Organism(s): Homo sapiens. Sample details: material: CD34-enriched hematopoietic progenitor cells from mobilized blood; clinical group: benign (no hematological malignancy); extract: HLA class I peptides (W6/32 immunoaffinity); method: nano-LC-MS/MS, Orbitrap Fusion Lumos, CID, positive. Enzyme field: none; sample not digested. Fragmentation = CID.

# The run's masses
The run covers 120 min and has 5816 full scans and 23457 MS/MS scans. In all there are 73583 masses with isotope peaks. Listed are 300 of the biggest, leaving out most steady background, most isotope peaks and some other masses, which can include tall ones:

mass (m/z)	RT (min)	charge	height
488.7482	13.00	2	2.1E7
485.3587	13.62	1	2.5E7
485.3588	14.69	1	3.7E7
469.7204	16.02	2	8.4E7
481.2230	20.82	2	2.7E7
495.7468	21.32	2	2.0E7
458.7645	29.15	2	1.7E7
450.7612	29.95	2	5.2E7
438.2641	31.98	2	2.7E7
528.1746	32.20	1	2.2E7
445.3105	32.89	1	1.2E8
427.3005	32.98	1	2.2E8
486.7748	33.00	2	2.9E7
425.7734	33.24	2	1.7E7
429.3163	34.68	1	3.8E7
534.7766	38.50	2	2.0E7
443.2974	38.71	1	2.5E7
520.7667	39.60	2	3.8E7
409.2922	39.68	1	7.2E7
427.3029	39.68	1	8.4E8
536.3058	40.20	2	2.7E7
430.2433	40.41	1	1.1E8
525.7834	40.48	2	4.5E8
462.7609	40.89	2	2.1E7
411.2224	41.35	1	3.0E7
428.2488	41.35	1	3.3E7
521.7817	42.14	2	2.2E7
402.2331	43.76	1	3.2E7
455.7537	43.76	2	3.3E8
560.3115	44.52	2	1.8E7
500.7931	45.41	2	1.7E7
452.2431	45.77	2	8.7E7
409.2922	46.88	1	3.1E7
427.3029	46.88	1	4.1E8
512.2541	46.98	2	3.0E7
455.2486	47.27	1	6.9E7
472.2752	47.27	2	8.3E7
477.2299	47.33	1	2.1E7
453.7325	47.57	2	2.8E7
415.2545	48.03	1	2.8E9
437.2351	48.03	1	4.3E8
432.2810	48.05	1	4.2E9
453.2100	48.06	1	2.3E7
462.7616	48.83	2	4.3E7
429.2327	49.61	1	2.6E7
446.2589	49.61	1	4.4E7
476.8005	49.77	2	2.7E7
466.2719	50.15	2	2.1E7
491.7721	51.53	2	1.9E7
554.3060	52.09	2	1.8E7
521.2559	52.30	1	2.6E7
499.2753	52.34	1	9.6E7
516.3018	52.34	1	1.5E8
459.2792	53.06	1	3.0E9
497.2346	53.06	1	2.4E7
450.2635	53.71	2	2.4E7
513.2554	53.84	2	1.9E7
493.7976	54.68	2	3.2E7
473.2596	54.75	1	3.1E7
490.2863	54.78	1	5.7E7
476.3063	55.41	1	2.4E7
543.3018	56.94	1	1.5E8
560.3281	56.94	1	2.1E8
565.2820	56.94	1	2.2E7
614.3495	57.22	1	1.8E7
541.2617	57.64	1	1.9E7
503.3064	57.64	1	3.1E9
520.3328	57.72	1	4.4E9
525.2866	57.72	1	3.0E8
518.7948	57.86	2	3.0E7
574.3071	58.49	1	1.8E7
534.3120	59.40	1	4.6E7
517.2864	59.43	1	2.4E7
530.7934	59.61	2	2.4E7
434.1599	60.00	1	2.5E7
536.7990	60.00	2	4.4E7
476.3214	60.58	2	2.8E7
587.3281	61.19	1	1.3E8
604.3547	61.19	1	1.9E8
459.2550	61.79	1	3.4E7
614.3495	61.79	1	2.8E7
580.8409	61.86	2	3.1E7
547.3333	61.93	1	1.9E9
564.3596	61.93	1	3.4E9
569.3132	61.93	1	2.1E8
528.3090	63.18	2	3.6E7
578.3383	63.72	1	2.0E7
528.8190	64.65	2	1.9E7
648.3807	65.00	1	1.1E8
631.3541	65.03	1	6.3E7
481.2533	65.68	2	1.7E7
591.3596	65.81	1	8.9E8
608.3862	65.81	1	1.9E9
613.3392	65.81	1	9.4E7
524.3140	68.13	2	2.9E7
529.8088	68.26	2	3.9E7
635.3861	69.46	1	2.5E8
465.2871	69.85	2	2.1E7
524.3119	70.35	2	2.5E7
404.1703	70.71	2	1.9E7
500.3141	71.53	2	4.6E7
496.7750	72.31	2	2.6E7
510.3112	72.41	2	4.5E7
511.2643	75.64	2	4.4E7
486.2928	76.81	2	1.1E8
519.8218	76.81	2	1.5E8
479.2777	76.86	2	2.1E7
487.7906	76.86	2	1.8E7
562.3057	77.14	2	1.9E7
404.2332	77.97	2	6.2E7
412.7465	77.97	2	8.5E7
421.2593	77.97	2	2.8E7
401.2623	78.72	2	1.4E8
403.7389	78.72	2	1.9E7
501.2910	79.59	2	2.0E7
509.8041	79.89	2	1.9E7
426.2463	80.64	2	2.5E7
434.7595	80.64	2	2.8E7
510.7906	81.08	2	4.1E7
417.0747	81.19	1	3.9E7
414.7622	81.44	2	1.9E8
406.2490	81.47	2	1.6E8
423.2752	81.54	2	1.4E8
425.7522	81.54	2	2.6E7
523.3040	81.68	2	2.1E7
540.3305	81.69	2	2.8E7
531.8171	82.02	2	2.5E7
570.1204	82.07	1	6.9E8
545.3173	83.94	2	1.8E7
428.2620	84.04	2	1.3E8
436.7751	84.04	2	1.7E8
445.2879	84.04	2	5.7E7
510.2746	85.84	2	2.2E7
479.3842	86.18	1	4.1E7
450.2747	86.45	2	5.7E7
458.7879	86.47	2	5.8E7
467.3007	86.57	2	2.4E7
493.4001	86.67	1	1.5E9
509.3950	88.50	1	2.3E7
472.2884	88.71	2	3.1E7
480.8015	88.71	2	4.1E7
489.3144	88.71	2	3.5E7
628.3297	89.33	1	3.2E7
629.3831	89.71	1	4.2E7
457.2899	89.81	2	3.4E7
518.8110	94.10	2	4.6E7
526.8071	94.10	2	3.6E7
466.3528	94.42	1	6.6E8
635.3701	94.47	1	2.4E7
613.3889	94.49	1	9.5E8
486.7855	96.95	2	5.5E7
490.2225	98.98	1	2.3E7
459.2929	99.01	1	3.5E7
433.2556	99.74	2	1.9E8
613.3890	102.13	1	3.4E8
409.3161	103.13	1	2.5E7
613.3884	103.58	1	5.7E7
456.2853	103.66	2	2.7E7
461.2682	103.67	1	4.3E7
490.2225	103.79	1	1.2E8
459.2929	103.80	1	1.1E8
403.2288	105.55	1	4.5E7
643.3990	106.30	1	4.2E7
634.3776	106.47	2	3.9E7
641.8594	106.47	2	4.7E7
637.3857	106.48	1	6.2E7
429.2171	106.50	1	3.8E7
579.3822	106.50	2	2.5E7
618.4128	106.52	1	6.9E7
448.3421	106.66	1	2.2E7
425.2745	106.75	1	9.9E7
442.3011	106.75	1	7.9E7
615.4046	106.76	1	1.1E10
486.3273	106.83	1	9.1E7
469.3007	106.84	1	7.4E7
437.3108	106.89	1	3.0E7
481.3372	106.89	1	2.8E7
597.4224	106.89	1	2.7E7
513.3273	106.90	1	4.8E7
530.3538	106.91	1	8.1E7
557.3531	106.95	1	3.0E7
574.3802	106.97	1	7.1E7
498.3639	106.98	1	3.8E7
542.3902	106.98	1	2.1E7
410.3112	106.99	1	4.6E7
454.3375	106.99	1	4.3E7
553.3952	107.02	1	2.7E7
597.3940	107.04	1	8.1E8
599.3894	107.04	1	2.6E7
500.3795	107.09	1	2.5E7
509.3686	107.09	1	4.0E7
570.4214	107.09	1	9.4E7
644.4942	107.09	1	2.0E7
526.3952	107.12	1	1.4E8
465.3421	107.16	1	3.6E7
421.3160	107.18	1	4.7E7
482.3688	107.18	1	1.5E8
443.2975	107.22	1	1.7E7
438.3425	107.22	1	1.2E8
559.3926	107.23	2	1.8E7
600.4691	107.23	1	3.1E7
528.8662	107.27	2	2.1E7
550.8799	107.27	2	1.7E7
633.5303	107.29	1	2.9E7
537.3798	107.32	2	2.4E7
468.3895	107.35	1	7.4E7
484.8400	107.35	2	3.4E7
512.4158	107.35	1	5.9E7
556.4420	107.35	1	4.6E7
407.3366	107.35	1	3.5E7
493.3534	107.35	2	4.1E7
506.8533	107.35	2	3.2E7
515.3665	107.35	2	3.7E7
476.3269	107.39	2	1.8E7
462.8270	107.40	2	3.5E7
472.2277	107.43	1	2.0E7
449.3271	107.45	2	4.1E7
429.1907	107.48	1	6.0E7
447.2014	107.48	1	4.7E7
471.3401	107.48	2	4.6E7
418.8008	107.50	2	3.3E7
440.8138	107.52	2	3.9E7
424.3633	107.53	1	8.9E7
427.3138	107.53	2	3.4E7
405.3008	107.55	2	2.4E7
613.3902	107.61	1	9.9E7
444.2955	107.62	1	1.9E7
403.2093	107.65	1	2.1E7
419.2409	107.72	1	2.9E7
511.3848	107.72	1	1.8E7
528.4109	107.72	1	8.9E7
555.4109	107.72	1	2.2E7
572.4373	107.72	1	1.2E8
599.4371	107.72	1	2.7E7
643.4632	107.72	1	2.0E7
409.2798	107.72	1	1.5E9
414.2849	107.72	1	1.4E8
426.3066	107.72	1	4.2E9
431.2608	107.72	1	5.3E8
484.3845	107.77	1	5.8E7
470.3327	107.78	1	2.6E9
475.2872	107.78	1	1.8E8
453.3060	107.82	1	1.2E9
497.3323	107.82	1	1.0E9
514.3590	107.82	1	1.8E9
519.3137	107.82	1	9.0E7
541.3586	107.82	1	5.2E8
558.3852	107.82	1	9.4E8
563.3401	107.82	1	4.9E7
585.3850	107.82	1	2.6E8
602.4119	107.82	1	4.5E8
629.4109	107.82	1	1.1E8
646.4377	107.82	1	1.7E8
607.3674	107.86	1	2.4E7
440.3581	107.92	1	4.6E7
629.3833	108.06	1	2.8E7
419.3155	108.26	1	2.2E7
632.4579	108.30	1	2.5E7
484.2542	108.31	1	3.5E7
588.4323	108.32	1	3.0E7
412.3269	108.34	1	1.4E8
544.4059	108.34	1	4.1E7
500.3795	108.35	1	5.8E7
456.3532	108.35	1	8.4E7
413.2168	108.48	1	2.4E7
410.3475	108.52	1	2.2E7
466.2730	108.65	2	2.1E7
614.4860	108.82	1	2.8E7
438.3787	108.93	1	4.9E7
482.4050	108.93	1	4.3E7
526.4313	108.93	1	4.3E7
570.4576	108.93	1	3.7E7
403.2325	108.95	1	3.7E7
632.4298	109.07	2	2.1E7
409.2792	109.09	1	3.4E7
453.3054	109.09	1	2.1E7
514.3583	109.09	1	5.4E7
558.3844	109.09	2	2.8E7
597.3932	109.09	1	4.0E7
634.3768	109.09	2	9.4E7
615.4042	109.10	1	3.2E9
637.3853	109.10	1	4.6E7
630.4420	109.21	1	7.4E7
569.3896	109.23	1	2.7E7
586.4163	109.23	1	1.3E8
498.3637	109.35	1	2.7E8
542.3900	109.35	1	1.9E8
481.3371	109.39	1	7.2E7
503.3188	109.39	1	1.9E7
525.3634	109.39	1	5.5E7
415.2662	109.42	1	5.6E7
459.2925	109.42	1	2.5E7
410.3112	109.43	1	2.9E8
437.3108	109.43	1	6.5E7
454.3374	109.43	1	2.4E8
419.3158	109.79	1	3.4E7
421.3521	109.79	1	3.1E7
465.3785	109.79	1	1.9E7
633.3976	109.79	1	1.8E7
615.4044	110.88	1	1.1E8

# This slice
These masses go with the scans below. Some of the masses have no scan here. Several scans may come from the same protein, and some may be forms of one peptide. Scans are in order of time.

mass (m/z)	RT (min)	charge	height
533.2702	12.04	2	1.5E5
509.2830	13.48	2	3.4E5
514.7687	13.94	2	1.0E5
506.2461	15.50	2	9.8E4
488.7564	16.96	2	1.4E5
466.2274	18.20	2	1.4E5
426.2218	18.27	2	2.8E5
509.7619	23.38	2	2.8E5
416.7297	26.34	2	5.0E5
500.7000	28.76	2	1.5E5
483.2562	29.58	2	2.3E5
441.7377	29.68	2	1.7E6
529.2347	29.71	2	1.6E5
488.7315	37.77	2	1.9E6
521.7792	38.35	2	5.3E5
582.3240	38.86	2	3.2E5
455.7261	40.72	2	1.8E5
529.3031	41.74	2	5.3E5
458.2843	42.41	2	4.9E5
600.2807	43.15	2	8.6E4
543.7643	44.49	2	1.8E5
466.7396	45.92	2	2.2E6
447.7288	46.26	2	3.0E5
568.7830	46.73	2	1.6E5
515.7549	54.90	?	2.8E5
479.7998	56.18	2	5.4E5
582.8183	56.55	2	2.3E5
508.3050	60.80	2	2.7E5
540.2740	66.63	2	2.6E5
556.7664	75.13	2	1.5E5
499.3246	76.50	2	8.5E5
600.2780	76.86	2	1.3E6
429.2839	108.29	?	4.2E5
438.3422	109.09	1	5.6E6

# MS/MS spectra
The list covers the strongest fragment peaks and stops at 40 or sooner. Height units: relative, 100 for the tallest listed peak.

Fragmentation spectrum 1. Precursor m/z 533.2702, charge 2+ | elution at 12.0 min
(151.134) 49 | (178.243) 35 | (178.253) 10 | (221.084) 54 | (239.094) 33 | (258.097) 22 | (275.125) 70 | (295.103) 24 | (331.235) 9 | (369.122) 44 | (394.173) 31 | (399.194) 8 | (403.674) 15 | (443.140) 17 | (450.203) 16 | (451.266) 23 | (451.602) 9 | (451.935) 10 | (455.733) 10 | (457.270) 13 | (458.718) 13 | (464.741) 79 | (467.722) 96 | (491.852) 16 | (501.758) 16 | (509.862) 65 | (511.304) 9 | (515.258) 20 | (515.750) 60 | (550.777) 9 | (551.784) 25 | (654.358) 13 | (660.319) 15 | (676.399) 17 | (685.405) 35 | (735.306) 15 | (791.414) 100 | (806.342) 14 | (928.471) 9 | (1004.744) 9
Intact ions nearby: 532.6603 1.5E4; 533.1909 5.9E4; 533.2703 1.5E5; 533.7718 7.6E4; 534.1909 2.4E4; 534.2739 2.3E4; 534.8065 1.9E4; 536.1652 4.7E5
Labelled peaks: 275.125: b(2) | 331.235: y(3) | 394.173: b(3)-18 | 403.674: b(7)^2+ | 451.266: y(4)-17 | 455.733: y(8)-18^2+ | 458.718: b(8)-18^2+ | 464.741: y(8)^2+ | 467.722: b(8)^2+ | 654.358: y(6) | 735.306: b(6) | 791.414: y(7) | 806.342: b(7) | 928.471: y(8)
Top hit: HHHEGHAKL 99%
Source protein: Ubiquitin carboxyl-terminal hydrolase 20 (USP20, Q9Y2K6)

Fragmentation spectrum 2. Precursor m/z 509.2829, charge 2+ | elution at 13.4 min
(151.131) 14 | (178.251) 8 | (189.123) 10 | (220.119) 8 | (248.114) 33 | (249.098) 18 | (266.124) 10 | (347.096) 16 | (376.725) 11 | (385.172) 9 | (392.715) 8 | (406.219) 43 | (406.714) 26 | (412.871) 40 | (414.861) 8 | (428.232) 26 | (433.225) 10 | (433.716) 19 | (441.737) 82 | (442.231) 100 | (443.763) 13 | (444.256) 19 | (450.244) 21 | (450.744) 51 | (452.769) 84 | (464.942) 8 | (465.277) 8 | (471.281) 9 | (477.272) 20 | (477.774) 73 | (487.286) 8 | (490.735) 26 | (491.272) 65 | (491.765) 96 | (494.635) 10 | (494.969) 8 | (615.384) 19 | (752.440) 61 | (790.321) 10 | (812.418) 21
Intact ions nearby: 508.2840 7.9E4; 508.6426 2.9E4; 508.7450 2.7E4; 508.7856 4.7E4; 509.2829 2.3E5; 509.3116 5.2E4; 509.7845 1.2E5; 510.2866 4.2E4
Labelled peaks: 189.123: y(2) | 248.114: b(2)-18 | 249.098: b(2)-17 | 266.124: b(2) | 376.725: y(7)^2+ | 385.172: b(3)-18 | 406.219: b(7)-18^2+ | 406.714: b(7)-17^2+ | 441.737: b(8)-18^2+ | 442.231: b(8)-17^2+ | 450.744: b(8)^2+ | 615.384: y(6) | 752.440: y(7) | 812.418: b(7)-17
Top hit: QHHNKALAV 99%
Source protein: Cytoskeleton-associated protein 5 (CKAP5, Q14008)

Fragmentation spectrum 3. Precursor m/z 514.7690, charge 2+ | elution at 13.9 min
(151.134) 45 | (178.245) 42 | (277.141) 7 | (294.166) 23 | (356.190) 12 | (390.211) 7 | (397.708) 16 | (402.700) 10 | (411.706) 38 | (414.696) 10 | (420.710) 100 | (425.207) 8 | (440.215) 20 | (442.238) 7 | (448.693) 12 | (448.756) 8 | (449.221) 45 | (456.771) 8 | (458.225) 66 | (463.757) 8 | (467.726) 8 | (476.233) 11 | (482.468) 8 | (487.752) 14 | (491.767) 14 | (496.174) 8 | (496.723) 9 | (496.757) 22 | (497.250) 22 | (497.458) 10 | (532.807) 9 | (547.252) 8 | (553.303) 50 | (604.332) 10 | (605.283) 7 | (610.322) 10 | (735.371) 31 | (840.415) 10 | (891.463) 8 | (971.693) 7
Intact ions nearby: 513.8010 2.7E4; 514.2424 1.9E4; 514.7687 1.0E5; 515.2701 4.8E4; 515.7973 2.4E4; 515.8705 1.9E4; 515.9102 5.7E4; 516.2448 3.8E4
Labelled peaks: 277.141: b(2)-17 | 294.166: b(2) | 356.190: b(6)^2+ | 411.706: b(7)-18^2+ | 420.710: b(7)^2+ | 425.207: b(3) | 440.215: b(8)-18^2+ | 449.221: b(8)^2+ | 458.225: y(5)-18 | 476.233: y(5) | 553.303: b(4) | 604.332: y(6) | 610.322: b(5) | 735.371: y(7) | 840.415: b(7) | 891.463: y(8)
Top hit: HRMKGTEGL 99%
Source protein: mRNA export factor GLE1 (GLE1, Q53GS7)

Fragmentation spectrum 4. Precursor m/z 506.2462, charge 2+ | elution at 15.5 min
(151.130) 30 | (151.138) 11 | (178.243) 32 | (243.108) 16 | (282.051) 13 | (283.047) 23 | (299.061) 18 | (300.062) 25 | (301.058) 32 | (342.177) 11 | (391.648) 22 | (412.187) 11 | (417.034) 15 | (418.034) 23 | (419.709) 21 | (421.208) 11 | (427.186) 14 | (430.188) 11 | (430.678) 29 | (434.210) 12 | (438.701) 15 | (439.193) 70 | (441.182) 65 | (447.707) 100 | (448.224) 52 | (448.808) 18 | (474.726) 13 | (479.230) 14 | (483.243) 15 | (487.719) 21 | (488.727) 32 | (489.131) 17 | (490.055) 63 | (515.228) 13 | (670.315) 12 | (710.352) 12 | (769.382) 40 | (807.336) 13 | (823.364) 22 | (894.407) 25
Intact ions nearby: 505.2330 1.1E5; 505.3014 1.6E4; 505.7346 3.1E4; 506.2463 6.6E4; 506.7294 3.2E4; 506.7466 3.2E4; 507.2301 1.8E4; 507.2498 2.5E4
Labelled peaks: 243.108: b(2) | 342.177: b(3) | 412.187: b(7)^2+ | 438.701: b(8)-18^2+ | 439.193: b(8)-17^2+ | 447.707: b(8)^2+ | 670.315: y(6) | 769.382: y(7) | 823.364: b(7) | 894.407: b(8)
Top hit: NQVTHDQAV 99%
Source protein: Ubiquitin carboxyl-terminal hydrolase 9X (USP9X, Q93008) (or a close relative)

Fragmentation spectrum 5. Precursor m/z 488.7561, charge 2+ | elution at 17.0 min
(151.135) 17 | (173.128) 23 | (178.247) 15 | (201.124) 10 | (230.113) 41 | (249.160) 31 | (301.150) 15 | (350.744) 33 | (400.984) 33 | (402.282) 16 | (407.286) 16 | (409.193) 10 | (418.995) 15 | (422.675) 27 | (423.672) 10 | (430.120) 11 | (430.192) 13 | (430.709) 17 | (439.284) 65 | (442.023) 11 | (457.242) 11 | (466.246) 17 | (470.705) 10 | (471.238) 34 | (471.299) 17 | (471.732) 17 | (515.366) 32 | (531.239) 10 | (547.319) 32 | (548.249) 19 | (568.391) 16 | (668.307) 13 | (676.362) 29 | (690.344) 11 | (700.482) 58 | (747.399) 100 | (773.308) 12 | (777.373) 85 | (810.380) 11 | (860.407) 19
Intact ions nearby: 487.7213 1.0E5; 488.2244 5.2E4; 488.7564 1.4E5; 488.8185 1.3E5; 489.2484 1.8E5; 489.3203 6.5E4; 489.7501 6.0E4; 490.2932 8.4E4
Labelled peaks: 230.113: b(2) | 301.150: b(3) | 430.192: b(4) | 547.319: y(5) | 676.362: y(6) | 747.399: y(7)
Top hit: TQAEGTRTL 90%
Source protein: Nucleoporin NUP188 (NUP188, Q5SRE5)

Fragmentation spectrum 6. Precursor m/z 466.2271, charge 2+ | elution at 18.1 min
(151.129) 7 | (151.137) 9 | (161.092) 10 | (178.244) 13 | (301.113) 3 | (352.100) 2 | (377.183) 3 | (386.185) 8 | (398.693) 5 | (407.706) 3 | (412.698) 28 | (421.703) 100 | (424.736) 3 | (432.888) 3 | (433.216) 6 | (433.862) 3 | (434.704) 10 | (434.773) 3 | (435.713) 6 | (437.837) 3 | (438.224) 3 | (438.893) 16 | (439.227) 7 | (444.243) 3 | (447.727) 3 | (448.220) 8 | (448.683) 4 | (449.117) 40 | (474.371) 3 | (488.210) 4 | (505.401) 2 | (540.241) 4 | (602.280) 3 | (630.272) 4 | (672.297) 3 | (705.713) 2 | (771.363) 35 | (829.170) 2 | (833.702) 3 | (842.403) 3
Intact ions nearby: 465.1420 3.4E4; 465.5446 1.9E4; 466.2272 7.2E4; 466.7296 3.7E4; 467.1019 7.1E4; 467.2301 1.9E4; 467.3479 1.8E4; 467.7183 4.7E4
Labelled peaks: 161.092: y(2) | 377.183: b(7)-18^2+ | 386.185: b(7)^2+ | 412.698: b(8)-18^2+ | 421.703: b(8)^2+ | 444.243: y(5) | 488.210: b(4) | 672.297: b(6) | 771.363: b(7) | 842.403: b(8)
Top hit: SRDEPSVAA 75% / other 25%
Source protein: ATP-citrate synthase (ACLY, P53396), if the peptide is right

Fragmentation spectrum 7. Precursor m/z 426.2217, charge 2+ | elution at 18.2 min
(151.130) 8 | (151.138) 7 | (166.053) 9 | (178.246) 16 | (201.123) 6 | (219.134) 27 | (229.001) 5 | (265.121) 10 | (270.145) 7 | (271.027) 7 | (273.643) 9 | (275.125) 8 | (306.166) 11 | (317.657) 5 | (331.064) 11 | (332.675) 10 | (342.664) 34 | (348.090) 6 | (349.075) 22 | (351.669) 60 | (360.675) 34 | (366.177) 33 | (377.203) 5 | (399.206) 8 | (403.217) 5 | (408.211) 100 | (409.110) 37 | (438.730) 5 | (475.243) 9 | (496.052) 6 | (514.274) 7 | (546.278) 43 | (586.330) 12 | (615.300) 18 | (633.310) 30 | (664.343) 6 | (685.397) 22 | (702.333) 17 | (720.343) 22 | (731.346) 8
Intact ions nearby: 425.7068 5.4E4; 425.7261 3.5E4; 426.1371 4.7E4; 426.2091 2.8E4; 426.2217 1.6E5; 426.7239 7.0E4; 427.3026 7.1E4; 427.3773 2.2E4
Labelled peaks: 201.123: y(2)-18 | 219.134: y(2) | 273.643: b(5)^2+ | 275.125: b(2) | 306.166: y(3) | 351.669: b(7)-18^2+ | 360.675: b(7)^2+ | 377.203: y(4) | 475.243: b(4) | 546.278: b(5) | 615.300: b(6)-18 | 633.310: b(6) | 702.333: b(7)-18 | 720.343: b(7)
Top hit: HHSLASSL 99%
Source protein: Segment polarity protein dishevelled homolog DVL-3 (DVL3, Q92997)

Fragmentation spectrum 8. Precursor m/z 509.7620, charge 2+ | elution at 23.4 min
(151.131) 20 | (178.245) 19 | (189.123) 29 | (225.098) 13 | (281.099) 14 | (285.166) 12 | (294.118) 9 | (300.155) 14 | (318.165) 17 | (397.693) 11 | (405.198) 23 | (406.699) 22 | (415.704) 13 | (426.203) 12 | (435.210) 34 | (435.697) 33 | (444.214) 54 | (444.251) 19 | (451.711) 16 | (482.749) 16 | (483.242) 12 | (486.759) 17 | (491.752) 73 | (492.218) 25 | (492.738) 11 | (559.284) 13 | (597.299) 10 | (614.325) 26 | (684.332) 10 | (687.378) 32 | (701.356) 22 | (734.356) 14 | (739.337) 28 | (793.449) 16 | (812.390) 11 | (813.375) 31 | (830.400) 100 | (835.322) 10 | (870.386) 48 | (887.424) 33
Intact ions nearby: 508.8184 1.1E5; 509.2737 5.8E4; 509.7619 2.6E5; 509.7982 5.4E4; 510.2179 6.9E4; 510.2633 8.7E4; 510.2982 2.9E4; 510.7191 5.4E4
Labelled peaks: 189.123: y(2) | 285.166: b(2) | 300.155: y(3)-18 | 318.165: y(3) | 405.198: y(4) | 406.699: b(7)-18^2+ | 415.704: b(7)^2+ | 435.210: b(8)-18^2+ | 435.697: b(8)-17^2+ | 444.214: b(8)^2+ | 597.299: b(5)-17 | 614.325: b(5) | 684.332: b(6)-17 | 701.356: b(6) | 734.356: y(7) | 812.390: b(7)-18 | 813.375: b(7)-17 | 830.400: b(7) | 887.424: b(8)
Top hit: QRVETSEGL 99%
Source protein: Centromere protein F (CENPF, P49454)

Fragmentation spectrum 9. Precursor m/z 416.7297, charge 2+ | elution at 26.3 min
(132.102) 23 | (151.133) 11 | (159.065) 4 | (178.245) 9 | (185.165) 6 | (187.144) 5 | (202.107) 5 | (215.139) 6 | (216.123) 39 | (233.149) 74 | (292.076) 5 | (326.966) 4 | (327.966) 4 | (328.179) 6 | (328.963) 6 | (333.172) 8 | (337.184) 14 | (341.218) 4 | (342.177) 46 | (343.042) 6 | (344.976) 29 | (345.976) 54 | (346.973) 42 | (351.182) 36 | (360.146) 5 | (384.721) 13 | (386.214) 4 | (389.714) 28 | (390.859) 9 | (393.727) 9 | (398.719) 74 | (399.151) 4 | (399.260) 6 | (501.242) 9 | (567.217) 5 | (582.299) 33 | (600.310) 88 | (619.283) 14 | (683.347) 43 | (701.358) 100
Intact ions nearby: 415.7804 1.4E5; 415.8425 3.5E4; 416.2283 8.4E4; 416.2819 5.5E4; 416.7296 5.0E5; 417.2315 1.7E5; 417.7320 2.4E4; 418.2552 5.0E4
Labelled peaks: 132.102: y(1) | 215.139: y(2)-18 | 233.149: y(2) | 342.177: b(7)-18^2+ | 351.182: b(7)^2+ | 501.242: b(5) | 582.299: b(6)-18 | 600.310: b(6) | 683.347: b(7)-18 | 701.358: b(7)
Top hit: ERGASVTL 80% / ESARGVTL 5%
Source protein: Tonsoku-like protein (TONSL, Q96HA7), if the peptide is right

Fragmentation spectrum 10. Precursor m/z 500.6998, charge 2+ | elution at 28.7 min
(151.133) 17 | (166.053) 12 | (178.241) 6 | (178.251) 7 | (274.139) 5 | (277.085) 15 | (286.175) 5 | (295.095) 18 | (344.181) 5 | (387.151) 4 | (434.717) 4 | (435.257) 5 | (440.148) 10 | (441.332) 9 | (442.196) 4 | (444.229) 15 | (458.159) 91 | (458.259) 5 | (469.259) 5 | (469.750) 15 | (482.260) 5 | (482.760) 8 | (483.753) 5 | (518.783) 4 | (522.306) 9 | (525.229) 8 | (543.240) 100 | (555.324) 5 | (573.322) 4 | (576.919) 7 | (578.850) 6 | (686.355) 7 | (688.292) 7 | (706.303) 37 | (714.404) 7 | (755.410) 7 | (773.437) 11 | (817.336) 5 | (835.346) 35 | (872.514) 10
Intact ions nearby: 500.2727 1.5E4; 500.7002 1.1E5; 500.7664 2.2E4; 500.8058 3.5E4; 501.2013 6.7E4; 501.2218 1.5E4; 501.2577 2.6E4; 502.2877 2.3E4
Labelled peaks: 166.053: y(1) | 277.085: y(2)-18 | 295.095: y(2) | 387.151: b(4) | 440.148: y(3)-18 | 458.159: y(3) | 525.229: b(6)-18 | 543.240: b(6) | 688.292: b(7)-18 | 706.303: b(7) | 817.336: b(8)-18 | 835.346: b(8)
Top hit: SPDSGVYEM[+15.9949] 99%
Source protein: Protein mono-ADP-ribosyltransferase PARP14 (PARP14, Q460N5)

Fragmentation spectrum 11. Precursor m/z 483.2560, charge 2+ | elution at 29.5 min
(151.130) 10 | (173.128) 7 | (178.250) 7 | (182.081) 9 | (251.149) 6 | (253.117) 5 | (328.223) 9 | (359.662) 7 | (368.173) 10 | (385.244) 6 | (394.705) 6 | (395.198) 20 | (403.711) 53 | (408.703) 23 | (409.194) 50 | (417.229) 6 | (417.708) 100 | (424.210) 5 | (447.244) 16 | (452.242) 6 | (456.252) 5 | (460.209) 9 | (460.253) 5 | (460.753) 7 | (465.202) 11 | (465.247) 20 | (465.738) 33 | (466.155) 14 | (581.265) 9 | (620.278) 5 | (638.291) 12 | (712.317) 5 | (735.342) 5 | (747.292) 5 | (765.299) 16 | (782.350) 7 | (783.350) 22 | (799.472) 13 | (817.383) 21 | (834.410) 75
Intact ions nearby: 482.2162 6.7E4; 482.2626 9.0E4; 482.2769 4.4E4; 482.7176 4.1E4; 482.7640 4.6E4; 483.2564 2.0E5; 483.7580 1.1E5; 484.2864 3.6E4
Labelled peaks: 251.149: b(2) | 328.223: y(3) | 359.662: b(7)-17^2+ | 368.173: b(7)^2+ | 385.244: y(4) | 408.703: b(8)-18^2+ | 409.194: b(8)-17^2+ | 417.708: b(8)^2+ | 581.265: b(5) | 620.278: b(6)-18 | 638.291: b(6) | 735.342: b(7) | 817.383: b(8)-17 | 834.410: b(8)
Top hit: IHSENGPVL 99%
Source protein: OTU domain-containing protein 4 (OTUD4, Q01804)

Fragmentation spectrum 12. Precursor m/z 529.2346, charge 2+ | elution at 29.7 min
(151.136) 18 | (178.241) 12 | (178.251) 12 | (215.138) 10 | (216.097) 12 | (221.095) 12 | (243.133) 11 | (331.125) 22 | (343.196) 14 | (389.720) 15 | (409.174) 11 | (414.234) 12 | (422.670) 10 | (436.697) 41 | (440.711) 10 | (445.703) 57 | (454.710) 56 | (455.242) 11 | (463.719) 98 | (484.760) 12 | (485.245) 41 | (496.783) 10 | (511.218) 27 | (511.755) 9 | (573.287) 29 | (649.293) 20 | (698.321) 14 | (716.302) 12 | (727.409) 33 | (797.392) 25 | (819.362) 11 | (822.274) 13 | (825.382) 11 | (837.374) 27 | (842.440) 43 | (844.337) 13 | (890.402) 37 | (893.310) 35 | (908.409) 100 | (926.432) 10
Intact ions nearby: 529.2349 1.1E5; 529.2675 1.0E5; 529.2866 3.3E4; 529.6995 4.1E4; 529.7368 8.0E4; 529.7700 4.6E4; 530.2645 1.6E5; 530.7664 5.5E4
Labelled peaks: 221.095: y(2) | 409.174: y(4) | 445.703: b(8)-18^2+ | 454.710: b(8)^2+ | 649.293: b(5) | 819.362: b(7)-18 | 837.374: b(7) | 890.402: b(8)-18 | 908.409: b(8)
Top hit: ERFSESTAM 90%
Source protein: Formin-like protein 1 (FMNL1, O95466)
Probable second peptide in the scan: SQDPNRVEL [z=2] - 216.097: b(2) | 331.125: b(3) | 698.321: b(6) | 727.409: y(6) | 797.392: b(7) | 842.440: y(7) | 926.432: b(8)

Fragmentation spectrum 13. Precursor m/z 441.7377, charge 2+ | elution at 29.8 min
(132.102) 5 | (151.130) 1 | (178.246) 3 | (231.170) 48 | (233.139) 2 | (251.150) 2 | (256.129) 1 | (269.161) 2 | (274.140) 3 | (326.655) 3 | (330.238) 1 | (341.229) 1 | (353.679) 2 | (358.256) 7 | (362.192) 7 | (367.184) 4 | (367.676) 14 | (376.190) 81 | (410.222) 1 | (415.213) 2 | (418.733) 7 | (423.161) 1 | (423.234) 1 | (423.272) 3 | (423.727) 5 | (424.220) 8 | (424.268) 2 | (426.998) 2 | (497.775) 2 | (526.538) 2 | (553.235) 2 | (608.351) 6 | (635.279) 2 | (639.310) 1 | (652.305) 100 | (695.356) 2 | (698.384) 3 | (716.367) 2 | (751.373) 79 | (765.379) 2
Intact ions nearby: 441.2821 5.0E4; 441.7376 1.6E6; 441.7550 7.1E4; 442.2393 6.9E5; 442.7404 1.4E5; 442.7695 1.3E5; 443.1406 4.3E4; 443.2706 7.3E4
Labelled peaks: 132.102: y(1) | 231.170: y(2) | 326.655: b(6)^2+ | 330.238: y(3) | 367.184: b(7)-18^2+ | 367.676: b(7)-17^2+ | 376.190: b(7)^2+ | 553.235: b(5) | 635.279: b(6)-17 | 652.305: b(6) | 751.373: b(7)
Top hit: THDQAVVL 90%
Source protein: Ubiquitin carboxyl-terminal hydrolase 9X (USP9X, Q93008) (or a close relative)

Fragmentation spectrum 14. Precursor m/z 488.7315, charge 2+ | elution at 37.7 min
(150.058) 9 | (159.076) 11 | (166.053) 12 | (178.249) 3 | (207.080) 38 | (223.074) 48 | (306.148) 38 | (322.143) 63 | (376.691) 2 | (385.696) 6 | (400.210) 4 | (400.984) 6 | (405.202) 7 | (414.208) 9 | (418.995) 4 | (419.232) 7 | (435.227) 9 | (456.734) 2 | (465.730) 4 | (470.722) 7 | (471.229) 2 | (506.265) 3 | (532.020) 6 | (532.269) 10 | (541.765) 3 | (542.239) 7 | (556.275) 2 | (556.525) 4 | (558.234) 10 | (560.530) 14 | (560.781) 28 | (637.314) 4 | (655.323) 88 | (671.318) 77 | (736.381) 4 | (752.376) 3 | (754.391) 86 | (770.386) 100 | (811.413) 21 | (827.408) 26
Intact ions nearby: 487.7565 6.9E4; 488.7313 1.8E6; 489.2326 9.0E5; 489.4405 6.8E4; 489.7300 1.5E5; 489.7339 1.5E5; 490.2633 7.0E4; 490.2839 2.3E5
Labelled peaks: 159.076: y(2)-64 | 166.053: y(1) | 223.074: y(2) | 322.143: y(3) | 435.227: y(4) | 456.734: p-64^2+ | 506.265: y(5) | 542.239: b(5) | 637.314: b(6)-18 | 655.323: b(6) | 736.381: b(7)-18 | 754.391: b(7) | 811.413: b(8)
Top hit: THMTAIVGM[+15.9949] 80% / THM[+15.9949]TAIVGM 15%
Source protein: ATP-citrate synthase (ACLY, P53396)

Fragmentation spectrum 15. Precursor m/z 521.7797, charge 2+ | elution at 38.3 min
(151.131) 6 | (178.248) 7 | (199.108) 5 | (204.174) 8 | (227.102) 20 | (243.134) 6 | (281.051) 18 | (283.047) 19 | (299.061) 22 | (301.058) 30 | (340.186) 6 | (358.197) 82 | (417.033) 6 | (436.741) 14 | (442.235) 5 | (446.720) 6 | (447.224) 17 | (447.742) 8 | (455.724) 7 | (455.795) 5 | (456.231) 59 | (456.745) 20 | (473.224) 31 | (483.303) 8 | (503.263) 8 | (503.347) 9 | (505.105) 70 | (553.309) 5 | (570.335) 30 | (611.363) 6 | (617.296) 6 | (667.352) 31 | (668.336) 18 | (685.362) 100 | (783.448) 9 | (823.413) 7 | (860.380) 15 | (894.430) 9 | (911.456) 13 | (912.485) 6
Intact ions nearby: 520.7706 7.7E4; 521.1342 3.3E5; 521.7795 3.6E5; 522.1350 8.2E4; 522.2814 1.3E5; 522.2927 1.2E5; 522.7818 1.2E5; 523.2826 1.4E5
Labelled peaks: 199.108: int. PE-28 | 227.102: int. PE | 243.134: y(2)-18 | 340.186: y(3)-18 | 358.197: y(3) | 447.224: b(8)-18^2+ | 456.231: b(8)^2+ | 473.224: y(4) | 553.309: b(5)-17 | 570.335: b(5) | 667.352: b(6)-18 | 668.336: b(6)-17 | 685.362: b(6) | 894.430: b(8)-17 | 911.456: b(8)
Top hit: QRATIDPEL 90%
Source protein: Muskelin (MKLN1, Q9UL63)

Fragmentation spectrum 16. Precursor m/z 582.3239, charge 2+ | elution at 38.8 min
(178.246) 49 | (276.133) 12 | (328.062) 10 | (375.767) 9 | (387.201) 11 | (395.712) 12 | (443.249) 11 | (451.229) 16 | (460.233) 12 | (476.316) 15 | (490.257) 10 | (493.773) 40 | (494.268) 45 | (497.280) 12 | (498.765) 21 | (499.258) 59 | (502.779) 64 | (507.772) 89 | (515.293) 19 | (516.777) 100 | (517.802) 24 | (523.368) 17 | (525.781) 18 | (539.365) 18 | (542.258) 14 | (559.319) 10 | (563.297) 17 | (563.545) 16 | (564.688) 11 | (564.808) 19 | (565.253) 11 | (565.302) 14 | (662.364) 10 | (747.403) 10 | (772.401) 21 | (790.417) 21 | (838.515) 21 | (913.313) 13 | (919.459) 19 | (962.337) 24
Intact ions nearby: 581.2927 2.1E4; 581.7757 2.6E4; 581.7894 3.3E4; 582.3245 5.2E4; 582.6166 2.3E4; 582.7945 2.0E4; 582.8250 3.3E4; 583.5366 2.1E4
Labelled peaks: 387.201: b(3) | 395.712: b(6)^2+ | 451.229: b(7)-18^2+ | 460.233: b(7)^2+ | 497.280: b(4)-18 | 507.772: b(8)-18^2+ | 515.293: b(4) | 516.777: b(8)^2+ | 517.802: y(8)^2+ | 662.364: b(5) | 772.401: b(6)-18 | 790.417: b(6) | 919.459: b(7)
Top hit: ERTKFQEIL 99%
Source protein: T-complex protein 11-like protein 2 (TCP11L2, Q8N4U5)

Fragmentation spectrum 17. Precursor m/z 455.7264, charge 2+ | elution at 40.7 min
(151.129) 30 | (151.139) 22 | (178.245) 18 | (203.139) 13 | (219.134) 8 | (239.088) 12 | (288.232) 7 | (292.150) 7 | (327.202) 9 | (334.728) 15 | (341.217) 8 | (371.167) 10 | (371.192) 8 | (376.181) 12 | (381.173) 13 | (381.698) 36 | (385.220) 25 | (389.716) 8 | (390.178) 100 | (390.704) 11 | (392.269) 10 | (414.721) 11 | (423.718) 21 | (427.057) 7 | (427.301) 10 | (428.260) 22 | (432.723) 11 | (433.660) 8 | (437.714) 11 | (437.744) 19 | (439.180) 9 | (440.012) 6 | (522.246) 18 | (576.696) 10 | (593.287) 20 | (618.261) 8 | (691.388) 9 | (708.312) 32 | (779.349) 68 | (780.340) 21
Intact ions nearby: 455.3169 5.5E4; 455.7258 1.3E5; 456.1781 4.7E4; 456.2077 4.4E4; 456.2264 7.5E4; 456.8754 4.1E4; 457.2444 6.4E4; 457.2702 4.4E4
Labelled peaks: 203.139: y(2) | 371.192: y(4)-18 | 381.173: b(7)-18^2+ | 390.178: b(7)^2+ | 522.246: b(4) | 593.287: b(5) | 708.312: b(6) | 779.349: b(7)
Top hit: M[+15.9949]RAFADAL 99%
Source protein: T-complex protein 1 subunit epsilon (CCT5, P48643)

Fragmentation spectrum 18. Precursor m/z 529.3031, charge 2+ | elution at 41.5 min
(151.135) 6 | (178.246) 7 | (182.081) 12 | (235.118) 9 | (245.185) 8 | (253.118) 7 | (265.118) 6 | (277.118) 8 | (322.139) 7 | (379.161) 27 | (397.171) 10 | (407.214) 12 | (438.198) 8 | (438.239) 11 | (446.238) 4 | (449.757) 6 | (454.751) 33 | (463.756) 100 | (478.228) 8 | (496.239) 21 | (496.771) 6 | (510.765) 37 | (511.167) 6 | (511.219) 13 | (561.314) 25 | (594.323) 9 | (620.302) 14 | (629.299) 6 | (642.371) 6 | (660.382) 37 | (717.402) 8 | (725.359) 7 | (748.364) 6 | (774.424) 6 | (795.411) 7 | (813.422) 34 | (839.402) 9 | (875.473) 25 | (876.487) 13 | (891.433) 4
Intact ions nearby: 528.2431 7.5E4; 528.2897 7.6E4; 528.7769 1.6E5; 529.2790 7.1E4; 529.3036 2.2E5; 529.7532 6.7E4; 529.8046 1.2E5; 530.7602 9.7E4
Labelled peaks: 245.185: y(2) | 407.214: b(7)^2+ | 454.751: b(8)-18^2+ | 463.756: b(8)^2+ | 629.299: b(5) | 795.411: b(7)-18 | 813.422: b(7)
Top hit: ERQSQALIL 90%
Source protein: Nucleoporin NUP188 (NUP188, Q5SRE5)
Probable second peptide in the scan: HPNLVVGGTY [z=2] - 182.081: y(1) | 235.118: b(2) | 397.171: y(4) | 496.239: y(5) | 561.314: b(5) | 660.382: b(6) | 717.402: b(7) | 774.424: b(8) | 875.473: b(9)

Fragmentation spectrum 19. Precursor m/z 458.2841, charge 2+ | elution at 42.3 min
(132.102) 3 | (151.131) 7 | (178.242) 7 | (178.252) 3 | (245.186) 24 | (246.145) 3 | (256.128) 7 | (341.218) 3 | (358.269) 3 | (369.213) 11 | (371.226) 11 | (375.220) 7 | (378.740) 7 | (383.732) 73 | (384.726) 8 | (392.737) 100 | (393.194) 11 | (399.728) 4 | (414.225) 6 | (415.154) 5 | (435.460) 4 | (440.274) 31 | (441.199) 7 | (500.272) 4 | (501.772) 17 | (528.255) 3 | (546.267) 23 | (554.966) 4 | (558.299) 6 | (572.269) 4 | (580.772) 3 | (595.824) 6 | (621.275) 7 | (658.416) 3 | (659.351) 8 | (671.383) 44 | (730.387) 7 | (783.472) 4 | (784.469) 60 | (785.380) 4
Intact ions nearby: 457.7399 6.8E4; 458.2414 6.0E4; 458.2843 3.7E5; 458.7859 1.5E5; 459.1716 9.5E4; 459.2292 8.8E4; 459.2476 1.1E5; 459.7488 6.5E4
Labelled peaks: 132.102: y(1) | 245.186: y(2) | 358.269: y(3) | 383.732: b(7)-18^2+ | 392.737: b(7)^2+ | 558.299: b(5) | 658.416: y(6) | 671.383: b(6) | 784.469: b(7)
Top hit: TRAQTLLL 95%
Source protein: Intermembrane lipid transfer protein VPS13B (VPS13B, Q7Z7G8)

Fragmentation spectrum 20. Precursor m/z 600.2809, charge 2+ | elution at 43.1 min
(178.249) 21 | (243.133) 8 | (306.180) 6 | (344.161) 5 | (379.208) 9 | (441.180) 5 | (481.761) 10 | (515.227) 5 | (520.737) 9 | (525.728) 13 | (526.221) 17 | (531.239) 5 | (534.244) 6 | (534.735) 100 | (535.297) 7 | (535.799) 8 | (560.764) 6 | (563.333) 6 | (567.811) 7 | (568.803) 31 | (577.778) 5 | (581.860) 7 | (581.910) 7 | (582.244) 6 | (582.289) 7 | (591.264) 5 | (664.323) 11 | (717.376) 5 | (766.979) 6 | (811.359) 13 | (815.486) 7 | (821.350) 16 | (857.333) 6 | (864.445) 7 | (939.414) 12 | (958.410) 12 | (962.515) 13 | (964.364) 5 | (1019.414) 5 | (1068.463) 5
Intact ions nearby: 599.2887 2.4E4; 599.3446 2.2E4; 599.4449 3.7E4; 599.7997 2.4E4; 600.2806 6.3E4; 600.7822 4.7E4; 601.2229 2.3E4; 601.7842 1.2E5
Labelled peaks: 243.133: y(2)-18 | 379.208: b(4) | 515.227: y(9)^2+ | 525.728: b(10)-18^2+ | 526.221: b(10)-17^2+ | 534.735: b(10)^2+ | 664.323: b(7) | 811.359: b(8) | 821.350: y(7) | 939.414: b(9) | 958.410: y(8) | 1068.463: b(10)
Top hit: GLAHPGMM[+15.9949]QEL 90% / GLAHPGM[+15.9949]MQEL 10%
Source protein: Apolipoprotein B receptor (APOBR, Q0VD83)

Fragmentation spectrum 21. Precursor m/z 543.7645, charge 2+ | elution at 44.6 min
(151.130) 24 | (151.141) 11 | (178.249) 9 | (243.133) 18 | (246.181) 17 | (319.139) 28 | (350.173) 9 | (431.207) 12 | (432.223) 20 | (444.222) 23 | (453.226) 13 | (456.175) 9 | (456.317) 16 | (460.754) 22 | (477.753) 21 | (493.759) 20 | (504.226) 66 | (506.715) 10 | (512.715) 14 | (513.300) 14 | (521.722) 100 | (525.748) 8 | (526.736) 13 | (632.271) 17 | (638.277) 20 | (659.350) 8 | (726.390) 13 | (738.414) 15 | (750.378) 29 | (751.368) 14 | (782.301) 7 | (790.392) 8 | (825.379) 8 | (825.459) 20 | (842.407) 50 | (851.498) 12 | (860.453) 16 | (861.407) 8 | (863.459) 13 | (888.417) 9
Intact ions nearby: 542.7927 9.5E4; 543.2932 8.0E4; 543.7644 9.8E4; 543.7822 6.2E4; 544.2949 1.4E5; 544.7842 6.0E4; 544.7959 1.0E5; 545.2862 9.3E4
Labelled peaks: 319.139: y(2) | 431.207: y(7)^2+ | 432.223: y(3) | 444.222: b(8)-18^2+ | 453.226: b(8)^2+ | 638.277: b(6)-17 | 659.350: y(5) | 750.378: b(7)-18 | 861.407: y(7) | 888.417: b(8)-17
Top hit: QPSDNLLHY 99%
Source protein: Intermembrane lipid transfer protein VPS13B (VPS13B, Q7Z7G8)
Probable second peptide in the scan: NLM[+15.9949]EQPIKV [z=2] - 246.181: y(2) | 456.317: y(4) | 632.271: b(5) | 842.407: b(7) | 860.453: y(7)

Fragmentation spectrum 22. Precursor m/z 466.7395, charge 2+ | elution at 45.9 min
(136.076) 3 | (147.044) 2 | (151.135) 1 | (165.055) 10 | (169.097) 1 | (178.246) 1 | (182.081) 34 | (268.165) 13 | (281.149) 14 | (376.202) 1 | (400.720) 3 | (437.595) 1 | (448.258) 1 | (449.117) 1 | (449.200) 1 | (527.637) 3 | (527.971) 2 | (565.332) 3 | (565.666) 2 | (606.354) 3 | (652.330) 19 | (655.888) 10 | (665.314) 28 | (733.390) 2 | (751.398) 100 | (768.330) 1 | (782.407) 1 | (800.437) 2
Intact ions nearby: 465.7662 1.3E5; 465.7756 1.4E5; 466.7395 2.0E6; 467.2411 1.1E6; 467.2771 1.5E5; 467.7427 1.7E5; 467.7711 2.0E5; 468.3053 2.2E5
Labelled peaks: 136.076: Imm-Y | 169.097: b(2) | 182.081: y(1) | 268.165: b(3) | 281.149: y(2) | 448.258: b(5)-18 | 449.200: y(4)-18 | 652.330: b(7) | 665.314: y(6) | 733.390: b(8)-18 | 751.398: b(8)
Top hit: APVPTGEVY 99%
Source protein: Calnexin (CANX, P27824)

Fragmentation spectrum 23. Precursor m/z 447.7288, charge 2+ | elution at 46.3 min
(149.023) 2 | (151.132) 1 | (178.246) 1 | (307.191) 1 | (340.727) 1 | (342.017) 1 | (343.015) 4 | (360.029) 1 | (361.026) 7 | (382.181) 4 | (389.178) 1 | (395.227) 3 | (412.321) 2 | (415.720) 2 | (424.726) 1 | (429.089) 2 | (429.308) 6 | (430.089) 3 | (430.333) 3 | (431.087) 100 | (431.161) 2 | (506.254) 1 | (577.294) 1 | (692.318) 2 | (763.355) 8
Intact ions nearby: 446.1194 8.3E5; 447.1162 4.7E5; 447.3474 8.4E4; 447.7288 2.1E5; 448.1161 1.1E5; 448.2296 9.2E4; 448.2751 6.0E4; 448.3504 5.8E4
Compared with scan 17, the neutral mass is about 16.00 Da lighter. Shifted by that mass, divided by the ion's charge: scan 17's b(4) to 506.254, b(5) to 577.294, b(6) to 692.318, b(7) to 763.355, b(7)^2+ to 382.181.
Labelled peaks: 382.181: b(7)^2+ | 506.254: b(4) | 577.294: b(5) | 692.318: b(6) | 763.355: b(7)
Top hit: MRAFADAL 90%
Source protein: T-complex protein 1 subunit epsilon (CCT5, P48643)

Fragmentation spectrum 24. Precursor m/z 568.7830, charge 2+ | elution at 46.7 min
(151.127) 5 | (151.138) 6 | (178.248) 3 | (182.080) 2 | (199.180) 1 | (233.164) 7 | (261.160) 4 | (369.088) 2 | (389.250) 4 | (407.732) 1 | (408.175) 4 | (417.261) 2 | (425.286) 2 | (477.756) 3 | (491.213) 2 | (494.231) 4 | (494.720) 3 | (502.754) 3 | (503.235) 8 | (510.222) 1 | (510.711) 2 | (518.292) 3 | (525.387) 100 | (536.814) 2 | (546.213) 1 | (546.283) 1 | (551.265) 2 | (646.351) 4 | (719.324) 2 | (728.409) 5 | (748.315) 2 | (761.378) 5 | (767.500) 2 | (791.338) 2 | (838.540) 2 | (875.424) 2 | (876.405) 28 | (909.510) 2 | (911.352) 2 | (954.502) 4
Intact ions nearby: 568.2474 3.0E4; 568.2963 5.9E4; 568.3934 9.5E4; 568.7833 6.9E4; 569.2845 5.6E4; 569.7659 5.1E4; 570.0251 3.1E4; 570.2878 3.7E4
Labelled peaks: 233.164: a(2) | 261.160: b(2) | 389.250: y(3) | 491.213: b(4) | 494.231: b(8)-18^2+ | 494.720: b(8)-17^2+ | 503.235: b(8)^2+ | 518.292: y(4) | 646.351: y(5) | 748.315: b(6) | 761.378: y(6) | 876.405: y(7)
Top hit: FLDDQETRL 99%
Source protein: TRAF-type zinc finger domain-containing protein 1 (TRAFD1, O14545)
Probable second peptide in the scan: FIRPVDPEY [z=2] - 182.080: y(1) | 408.175: y(3) | 417.261: b(3) | 719.324: y(6) | 728.409: b(6) | 875.424: y(7) | 954.502: b(8)

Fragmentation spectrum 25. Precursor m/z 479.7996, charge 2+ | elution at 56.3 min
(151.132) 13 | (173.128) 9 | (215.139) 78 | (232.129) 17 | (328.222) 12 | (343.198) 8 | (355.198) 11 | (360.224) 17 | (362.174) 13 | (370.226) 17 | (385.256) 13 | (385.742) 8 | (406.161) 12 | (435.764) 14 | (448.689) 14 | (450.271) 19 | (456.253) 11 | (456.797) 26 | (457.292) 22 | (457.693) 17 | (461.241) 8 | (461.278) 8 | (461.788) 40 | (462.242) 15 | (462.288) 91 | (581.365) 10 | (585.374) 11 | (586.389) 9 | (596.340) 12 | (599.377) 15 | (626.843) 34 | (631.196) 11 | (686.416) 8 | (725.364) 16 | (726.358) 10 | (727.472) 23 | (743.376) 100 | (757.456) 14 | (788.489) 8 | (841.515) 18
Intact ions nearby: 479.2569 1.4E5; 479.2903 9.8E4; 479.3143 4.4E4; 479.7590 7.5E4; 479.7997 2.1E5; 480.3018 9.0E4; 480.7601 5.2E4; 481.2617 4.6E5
Labelled peaks: 232.129: y(2) | 343.198: y(3)-17 | 355.198: b(4)-18 | 360.224: y(3) | 385.742: y(7)-18^2+ | 581.365: b(6)-18 | 586.389: y(5) | 599.377: b(6) | 727.472: b(7) | 788.489: y(7) | 841.515: b(8)
Top hit: GLTTILKNV 99%
Source protein: Neurofibromin (NF1, P21359)
Probable second peptide in the scan: SLATSLPRL [z=2] - 385.256: y(3) | 585.374: y(5) | 686.416: y(6) | 757.456: y(7)

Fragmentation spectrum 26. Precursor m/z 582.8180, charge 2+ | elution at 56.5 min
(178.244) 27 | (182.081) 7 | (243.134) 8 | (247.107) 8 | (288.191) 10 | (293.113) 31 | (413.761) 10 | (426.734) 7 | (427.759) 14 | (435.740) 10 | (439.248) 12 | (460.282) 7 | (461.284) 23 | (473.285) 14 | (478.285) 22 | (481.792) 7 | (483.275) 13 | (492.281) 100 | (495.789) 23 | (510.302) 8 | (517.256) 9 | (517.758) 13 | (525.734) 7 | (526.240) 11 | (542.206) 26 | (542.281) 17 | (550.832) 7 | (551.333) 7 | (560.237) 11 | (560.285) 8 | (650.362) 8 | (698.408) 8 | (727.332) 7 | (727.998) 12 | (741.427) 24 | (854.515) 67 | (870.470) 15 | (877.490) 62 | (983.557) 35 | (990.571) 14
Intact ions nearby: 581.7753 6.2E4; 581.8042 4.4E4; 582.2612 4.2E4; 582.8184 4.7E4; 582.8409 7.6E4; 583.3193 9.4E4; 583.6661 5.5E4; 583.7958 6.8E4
Labelled peaks: 182.081: y(1) | 243.134: int. LE | 293.113: y(2)-18 | 427.759: b(8)^2+ | 483.275: b(9)-18^2+ | 492.281: b(9)^2+ | 551.333: b(5)-18 | 741.427: b(7) | 854.515: b(8) | 983.557: b(9)
Top hit: FPKPVTALEY 90%
Source protein: Sodium/potassium-transporting ATPase subunit beta-3 (ATP1B3, P54709)

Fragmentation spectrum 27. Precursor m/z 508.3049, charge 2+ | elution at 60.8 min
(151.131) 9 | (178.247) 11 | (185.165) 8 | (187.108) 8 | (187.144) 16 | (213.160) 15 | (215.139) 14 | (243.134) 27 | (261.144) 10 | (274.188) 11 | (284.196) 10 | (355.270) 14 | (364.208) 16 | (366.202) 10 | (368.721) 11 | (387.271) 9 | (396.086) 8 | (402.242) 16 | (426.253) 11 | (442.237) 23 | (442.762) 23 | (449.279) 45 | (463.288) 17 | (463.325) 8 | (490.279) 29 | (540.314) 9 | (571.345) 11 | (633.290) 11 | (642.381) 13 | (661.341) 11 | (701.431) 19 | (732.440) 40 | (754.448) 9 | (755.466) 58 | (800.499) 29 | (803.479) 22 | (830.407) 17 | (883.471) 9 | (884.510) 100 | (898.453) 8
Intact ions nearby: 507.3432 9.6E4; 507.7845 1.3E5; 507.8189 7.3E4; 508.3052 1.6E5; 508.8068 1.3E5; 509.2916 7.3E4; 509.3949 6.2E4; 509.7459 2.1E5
Labelled peaks: 243.134: y(2)-18 | 261.144: y(2) | 355.270: b(3) | 442.762: b(8)^2+ | 571.345: b(5) | 642.381: b(6) | 661.341: y(6) | 755.466: b(7) | 884.510: b(8)
Top hit: KLLSEALEL 99%
Source protein: Transcription elongation factor A N-terminal and central domain-containing protein 2 (TCEANC2, Q96MN5)

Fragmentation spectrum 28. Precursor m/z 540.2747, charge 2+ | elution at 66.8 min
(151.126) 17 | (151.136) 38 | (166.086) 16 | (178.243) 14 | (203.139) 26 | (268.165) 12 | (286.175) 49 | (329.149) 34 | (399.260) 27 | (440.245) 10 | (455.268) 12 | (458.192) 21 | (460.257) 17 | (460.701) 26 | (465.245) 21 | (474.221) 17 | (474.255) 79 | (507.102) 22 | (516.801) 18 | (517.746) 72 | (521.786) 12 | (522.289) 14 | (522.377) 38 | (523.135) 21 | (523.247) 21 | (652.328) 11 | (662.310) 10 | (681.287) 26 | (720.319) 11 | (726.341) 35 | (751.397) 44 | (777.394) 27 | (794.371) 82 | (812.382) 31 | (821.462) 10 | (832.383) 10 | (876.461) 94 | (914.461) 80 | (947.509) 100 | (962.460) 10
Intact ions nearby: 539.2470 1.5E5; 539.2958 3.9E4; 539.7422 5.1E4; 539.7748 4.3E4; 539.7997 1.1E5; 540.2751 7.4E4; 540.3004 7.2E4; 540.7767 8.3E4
Compared with scan 22, the neutral mass is about 147.07 Da heavier. The peaks in common include that scan's b(3), b(7) and b(8). Moved by the same mass: that scan's y(1) to 329.149 (y(2) here), y(6) to 812.382 (y(7) here).
Labelled peaks: 166.086: y(1) | 268.165: b(3) | 329.149: y(2) | 652.328: b(7) | 751.397: b(8) | 794.371: y(7)-18 | 812.382: y(7) | 914.461: b(9)
Top hit: APVPTGEVYF 90%
Source protein: Calnexin (CANX, P27824)

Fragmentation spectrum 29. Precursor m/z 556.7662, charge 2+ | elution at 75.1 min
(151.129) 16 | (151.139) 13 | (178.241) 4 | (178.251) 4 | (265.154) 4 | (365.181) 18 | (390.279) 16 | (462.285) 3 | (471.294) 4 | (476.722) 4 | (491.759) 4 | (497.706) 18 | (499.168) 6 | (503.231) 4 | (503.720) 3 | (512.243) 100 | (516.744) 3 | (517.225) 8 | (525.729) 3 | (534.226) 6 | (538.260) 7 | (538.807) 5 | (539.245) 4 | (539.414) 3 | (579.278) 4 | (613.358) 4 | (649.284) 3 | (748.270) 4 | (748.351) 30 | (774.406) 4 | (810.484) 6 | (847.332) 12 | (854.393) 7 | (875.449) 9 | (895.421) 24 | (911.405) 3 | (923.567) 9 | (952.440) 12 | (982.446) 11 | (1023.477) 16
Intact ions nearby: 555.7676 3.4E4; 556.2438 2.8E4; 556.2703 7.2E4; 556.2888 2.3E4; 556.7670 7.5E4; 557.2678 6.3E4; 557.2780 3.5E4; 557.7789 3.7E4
Labelled peaks: 365.181: y(4) | 579.278: y(6) | 649.284: b(6) | 748.351: b(7) | 895.421: b(8) | 952.440: b(9) | 1023.477: b(10)
Top hit: FLGDTDVFGAA 99%
Source protein: WASH complex subunit 2A (WASHC2A, Q641Q2) (or a close relative)

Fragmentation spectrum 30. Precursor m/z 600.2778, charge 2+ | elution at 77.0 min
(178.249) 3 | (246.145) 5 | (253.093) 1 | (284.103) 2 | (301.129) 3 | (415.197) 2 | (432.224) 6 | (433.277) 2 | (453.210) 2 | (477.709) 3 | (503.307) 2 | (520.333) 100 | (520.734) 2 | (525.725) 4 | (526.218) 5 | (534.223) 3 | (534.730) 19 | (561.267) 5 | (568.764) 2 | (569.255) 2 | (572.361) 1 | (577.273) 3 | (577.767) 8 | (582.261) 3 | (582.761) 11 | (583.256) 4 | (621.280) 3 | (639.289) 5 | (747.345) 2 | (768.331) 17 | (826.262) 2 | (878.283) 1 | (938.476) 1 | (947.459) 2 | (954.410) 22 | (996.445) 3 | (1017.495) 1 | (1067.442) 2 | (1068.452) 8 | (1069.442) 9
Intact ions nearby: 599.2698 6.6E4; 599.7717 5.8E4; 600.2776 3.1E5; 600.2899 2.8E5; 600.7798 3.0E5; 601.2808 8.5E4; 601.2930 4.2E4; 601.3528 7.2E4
Labelled peaks: 246.145: y(2) | 253.093: b(2) | 415.197: y(3)-17 | 432.224: y(3) | 453.210: b(4) | 477.709: b(7)^2+ | 525.725: b(8)-18^2+ | 526.218: b(8)-17^2+ | 534.730: b(8)^2+ | 561.267: y(4) | 621.280: b(5)-18 | 639.289: b(5) | 747.345: y(5) | 768.331: b(6) | 947.459: y(7) | 954.410: b(7) | 1068.452: b(8)
Top hit: DHLSWEWNL 99%
Source protein: Rho GDP-dissociation inhibitor 1 (ARHGDIA, P52565) (or a close relative)

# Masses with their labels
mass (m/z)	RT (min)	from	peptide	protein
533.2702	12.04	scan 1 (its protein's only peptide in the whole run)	HHHEGHAKL	USP20 (rests on one peptide)
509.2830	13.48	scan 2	QHHNKALAV	CKAP5
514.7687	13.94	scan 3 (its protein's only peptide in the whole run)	HRMKGTEGL	GLE1 (rests on one peptide)
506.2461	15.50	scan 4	NQVTHDQAV	USP9X (or a close relative)
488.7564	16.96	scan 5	TQAEGTRTL	NUP188
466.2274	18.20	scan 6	SRDEPSVAA (uncertain)	ACLY, if the peptide is right
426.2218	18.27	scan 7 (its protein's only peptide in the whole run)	HHSLASSL	DVL3 (rests on one peptide)
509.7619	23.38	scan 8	QRVETSEGL	CENPF
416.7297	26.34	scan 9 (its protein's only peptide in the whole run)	ERGASVTL (uncertain)	TONSL, if the peptide is right (rests on one peptide)
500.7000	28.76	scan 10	SPDSGVYEM[+15.9949]	PARP14
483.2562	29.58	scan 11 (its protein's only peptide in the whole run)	IHSENGPVL	OTUD4 (rests on one peptide)
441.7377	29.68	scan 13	THDQAVVL	USP9X (or a close relative)
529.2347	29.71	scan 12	ERFSESTAM	FMNL1
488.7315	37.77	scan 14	THMTAIVGM[+15.9949] (site uncertain)	ACLY
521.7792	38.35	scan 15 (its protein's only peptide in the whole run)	QRATIDPEL	MKLN1 (rests on one peptide)
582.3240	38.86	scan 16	ERTKFQEIL	TCP11L2
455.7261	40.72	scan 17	M[+15.9949]RAFADAL	CCT5
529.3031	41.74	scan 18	ERQSQALIL	NUP188
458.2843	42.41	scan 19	TRAQTLLL	VPS13B
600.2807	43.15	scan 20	GLAHPGMM[+15.9949]QEL (site uncertain)	APOBR
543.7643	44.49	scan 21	QPSDNLLHY	VPS13B
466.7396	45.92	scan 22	APVPTGEVY	CANX
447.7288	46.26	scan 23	MRAFADAL	CCT5
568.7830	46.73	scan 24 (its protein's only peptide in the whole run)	FLDDQETRL	TRAFD1 (rests on one peptide)
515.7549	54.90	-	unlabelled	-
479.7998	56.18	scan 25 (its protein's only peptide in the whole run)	GLTTILKNV	NF1 (rests on one peptide)
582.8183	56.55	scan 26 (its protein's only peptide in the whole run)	FPKPVTALEY	ATP1B3 (rests on one peptide)
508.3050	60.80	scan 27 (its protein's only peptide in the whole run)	KLLSEALEL	TCEANC2 (rests on one peptide)
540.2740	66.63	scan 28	APVPTGEVYF	CANX
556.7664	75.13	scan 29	FLGDTDVFGAA	WASHC2A (or a close relative)
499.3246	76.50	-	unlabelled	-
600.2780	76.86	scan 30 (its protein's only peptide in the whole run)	DHLSWEWNL	ARHGDIA (or a close relative) (rests on one peptide)
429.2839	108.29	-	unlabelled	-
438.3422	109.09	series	likely a PEG-type polymer or detergent, in a series with steps of C2H4O	-

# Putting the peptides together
- Scans 4 and 13: 2 peptides of Ubiquitin carboxyl-terminal hydrolase 9X (USP9X, Q93008). These scans cover residues 1188-1198 of its 2554 residues. Each could also come from a close relative.
- Scans 5 and 18: 2 peptides of Nucleoporin NUP188 (NUP188, Q5SRE5). These scans cover residues 115-123 and 1639-1647 of its 1749 residues.
- Scans 19 and 21: 2 peptides of Intermembrane lipid transfer protein VPS13B (VPS13B, Q7Z7G8). These scans cover residues 720-728 and 801-808 of its 4022 residues.
- Scans 22 and 28: 2 peptides of Calnexin (CANX, P27824). These scans cover residues 62-71 of its 592 residues.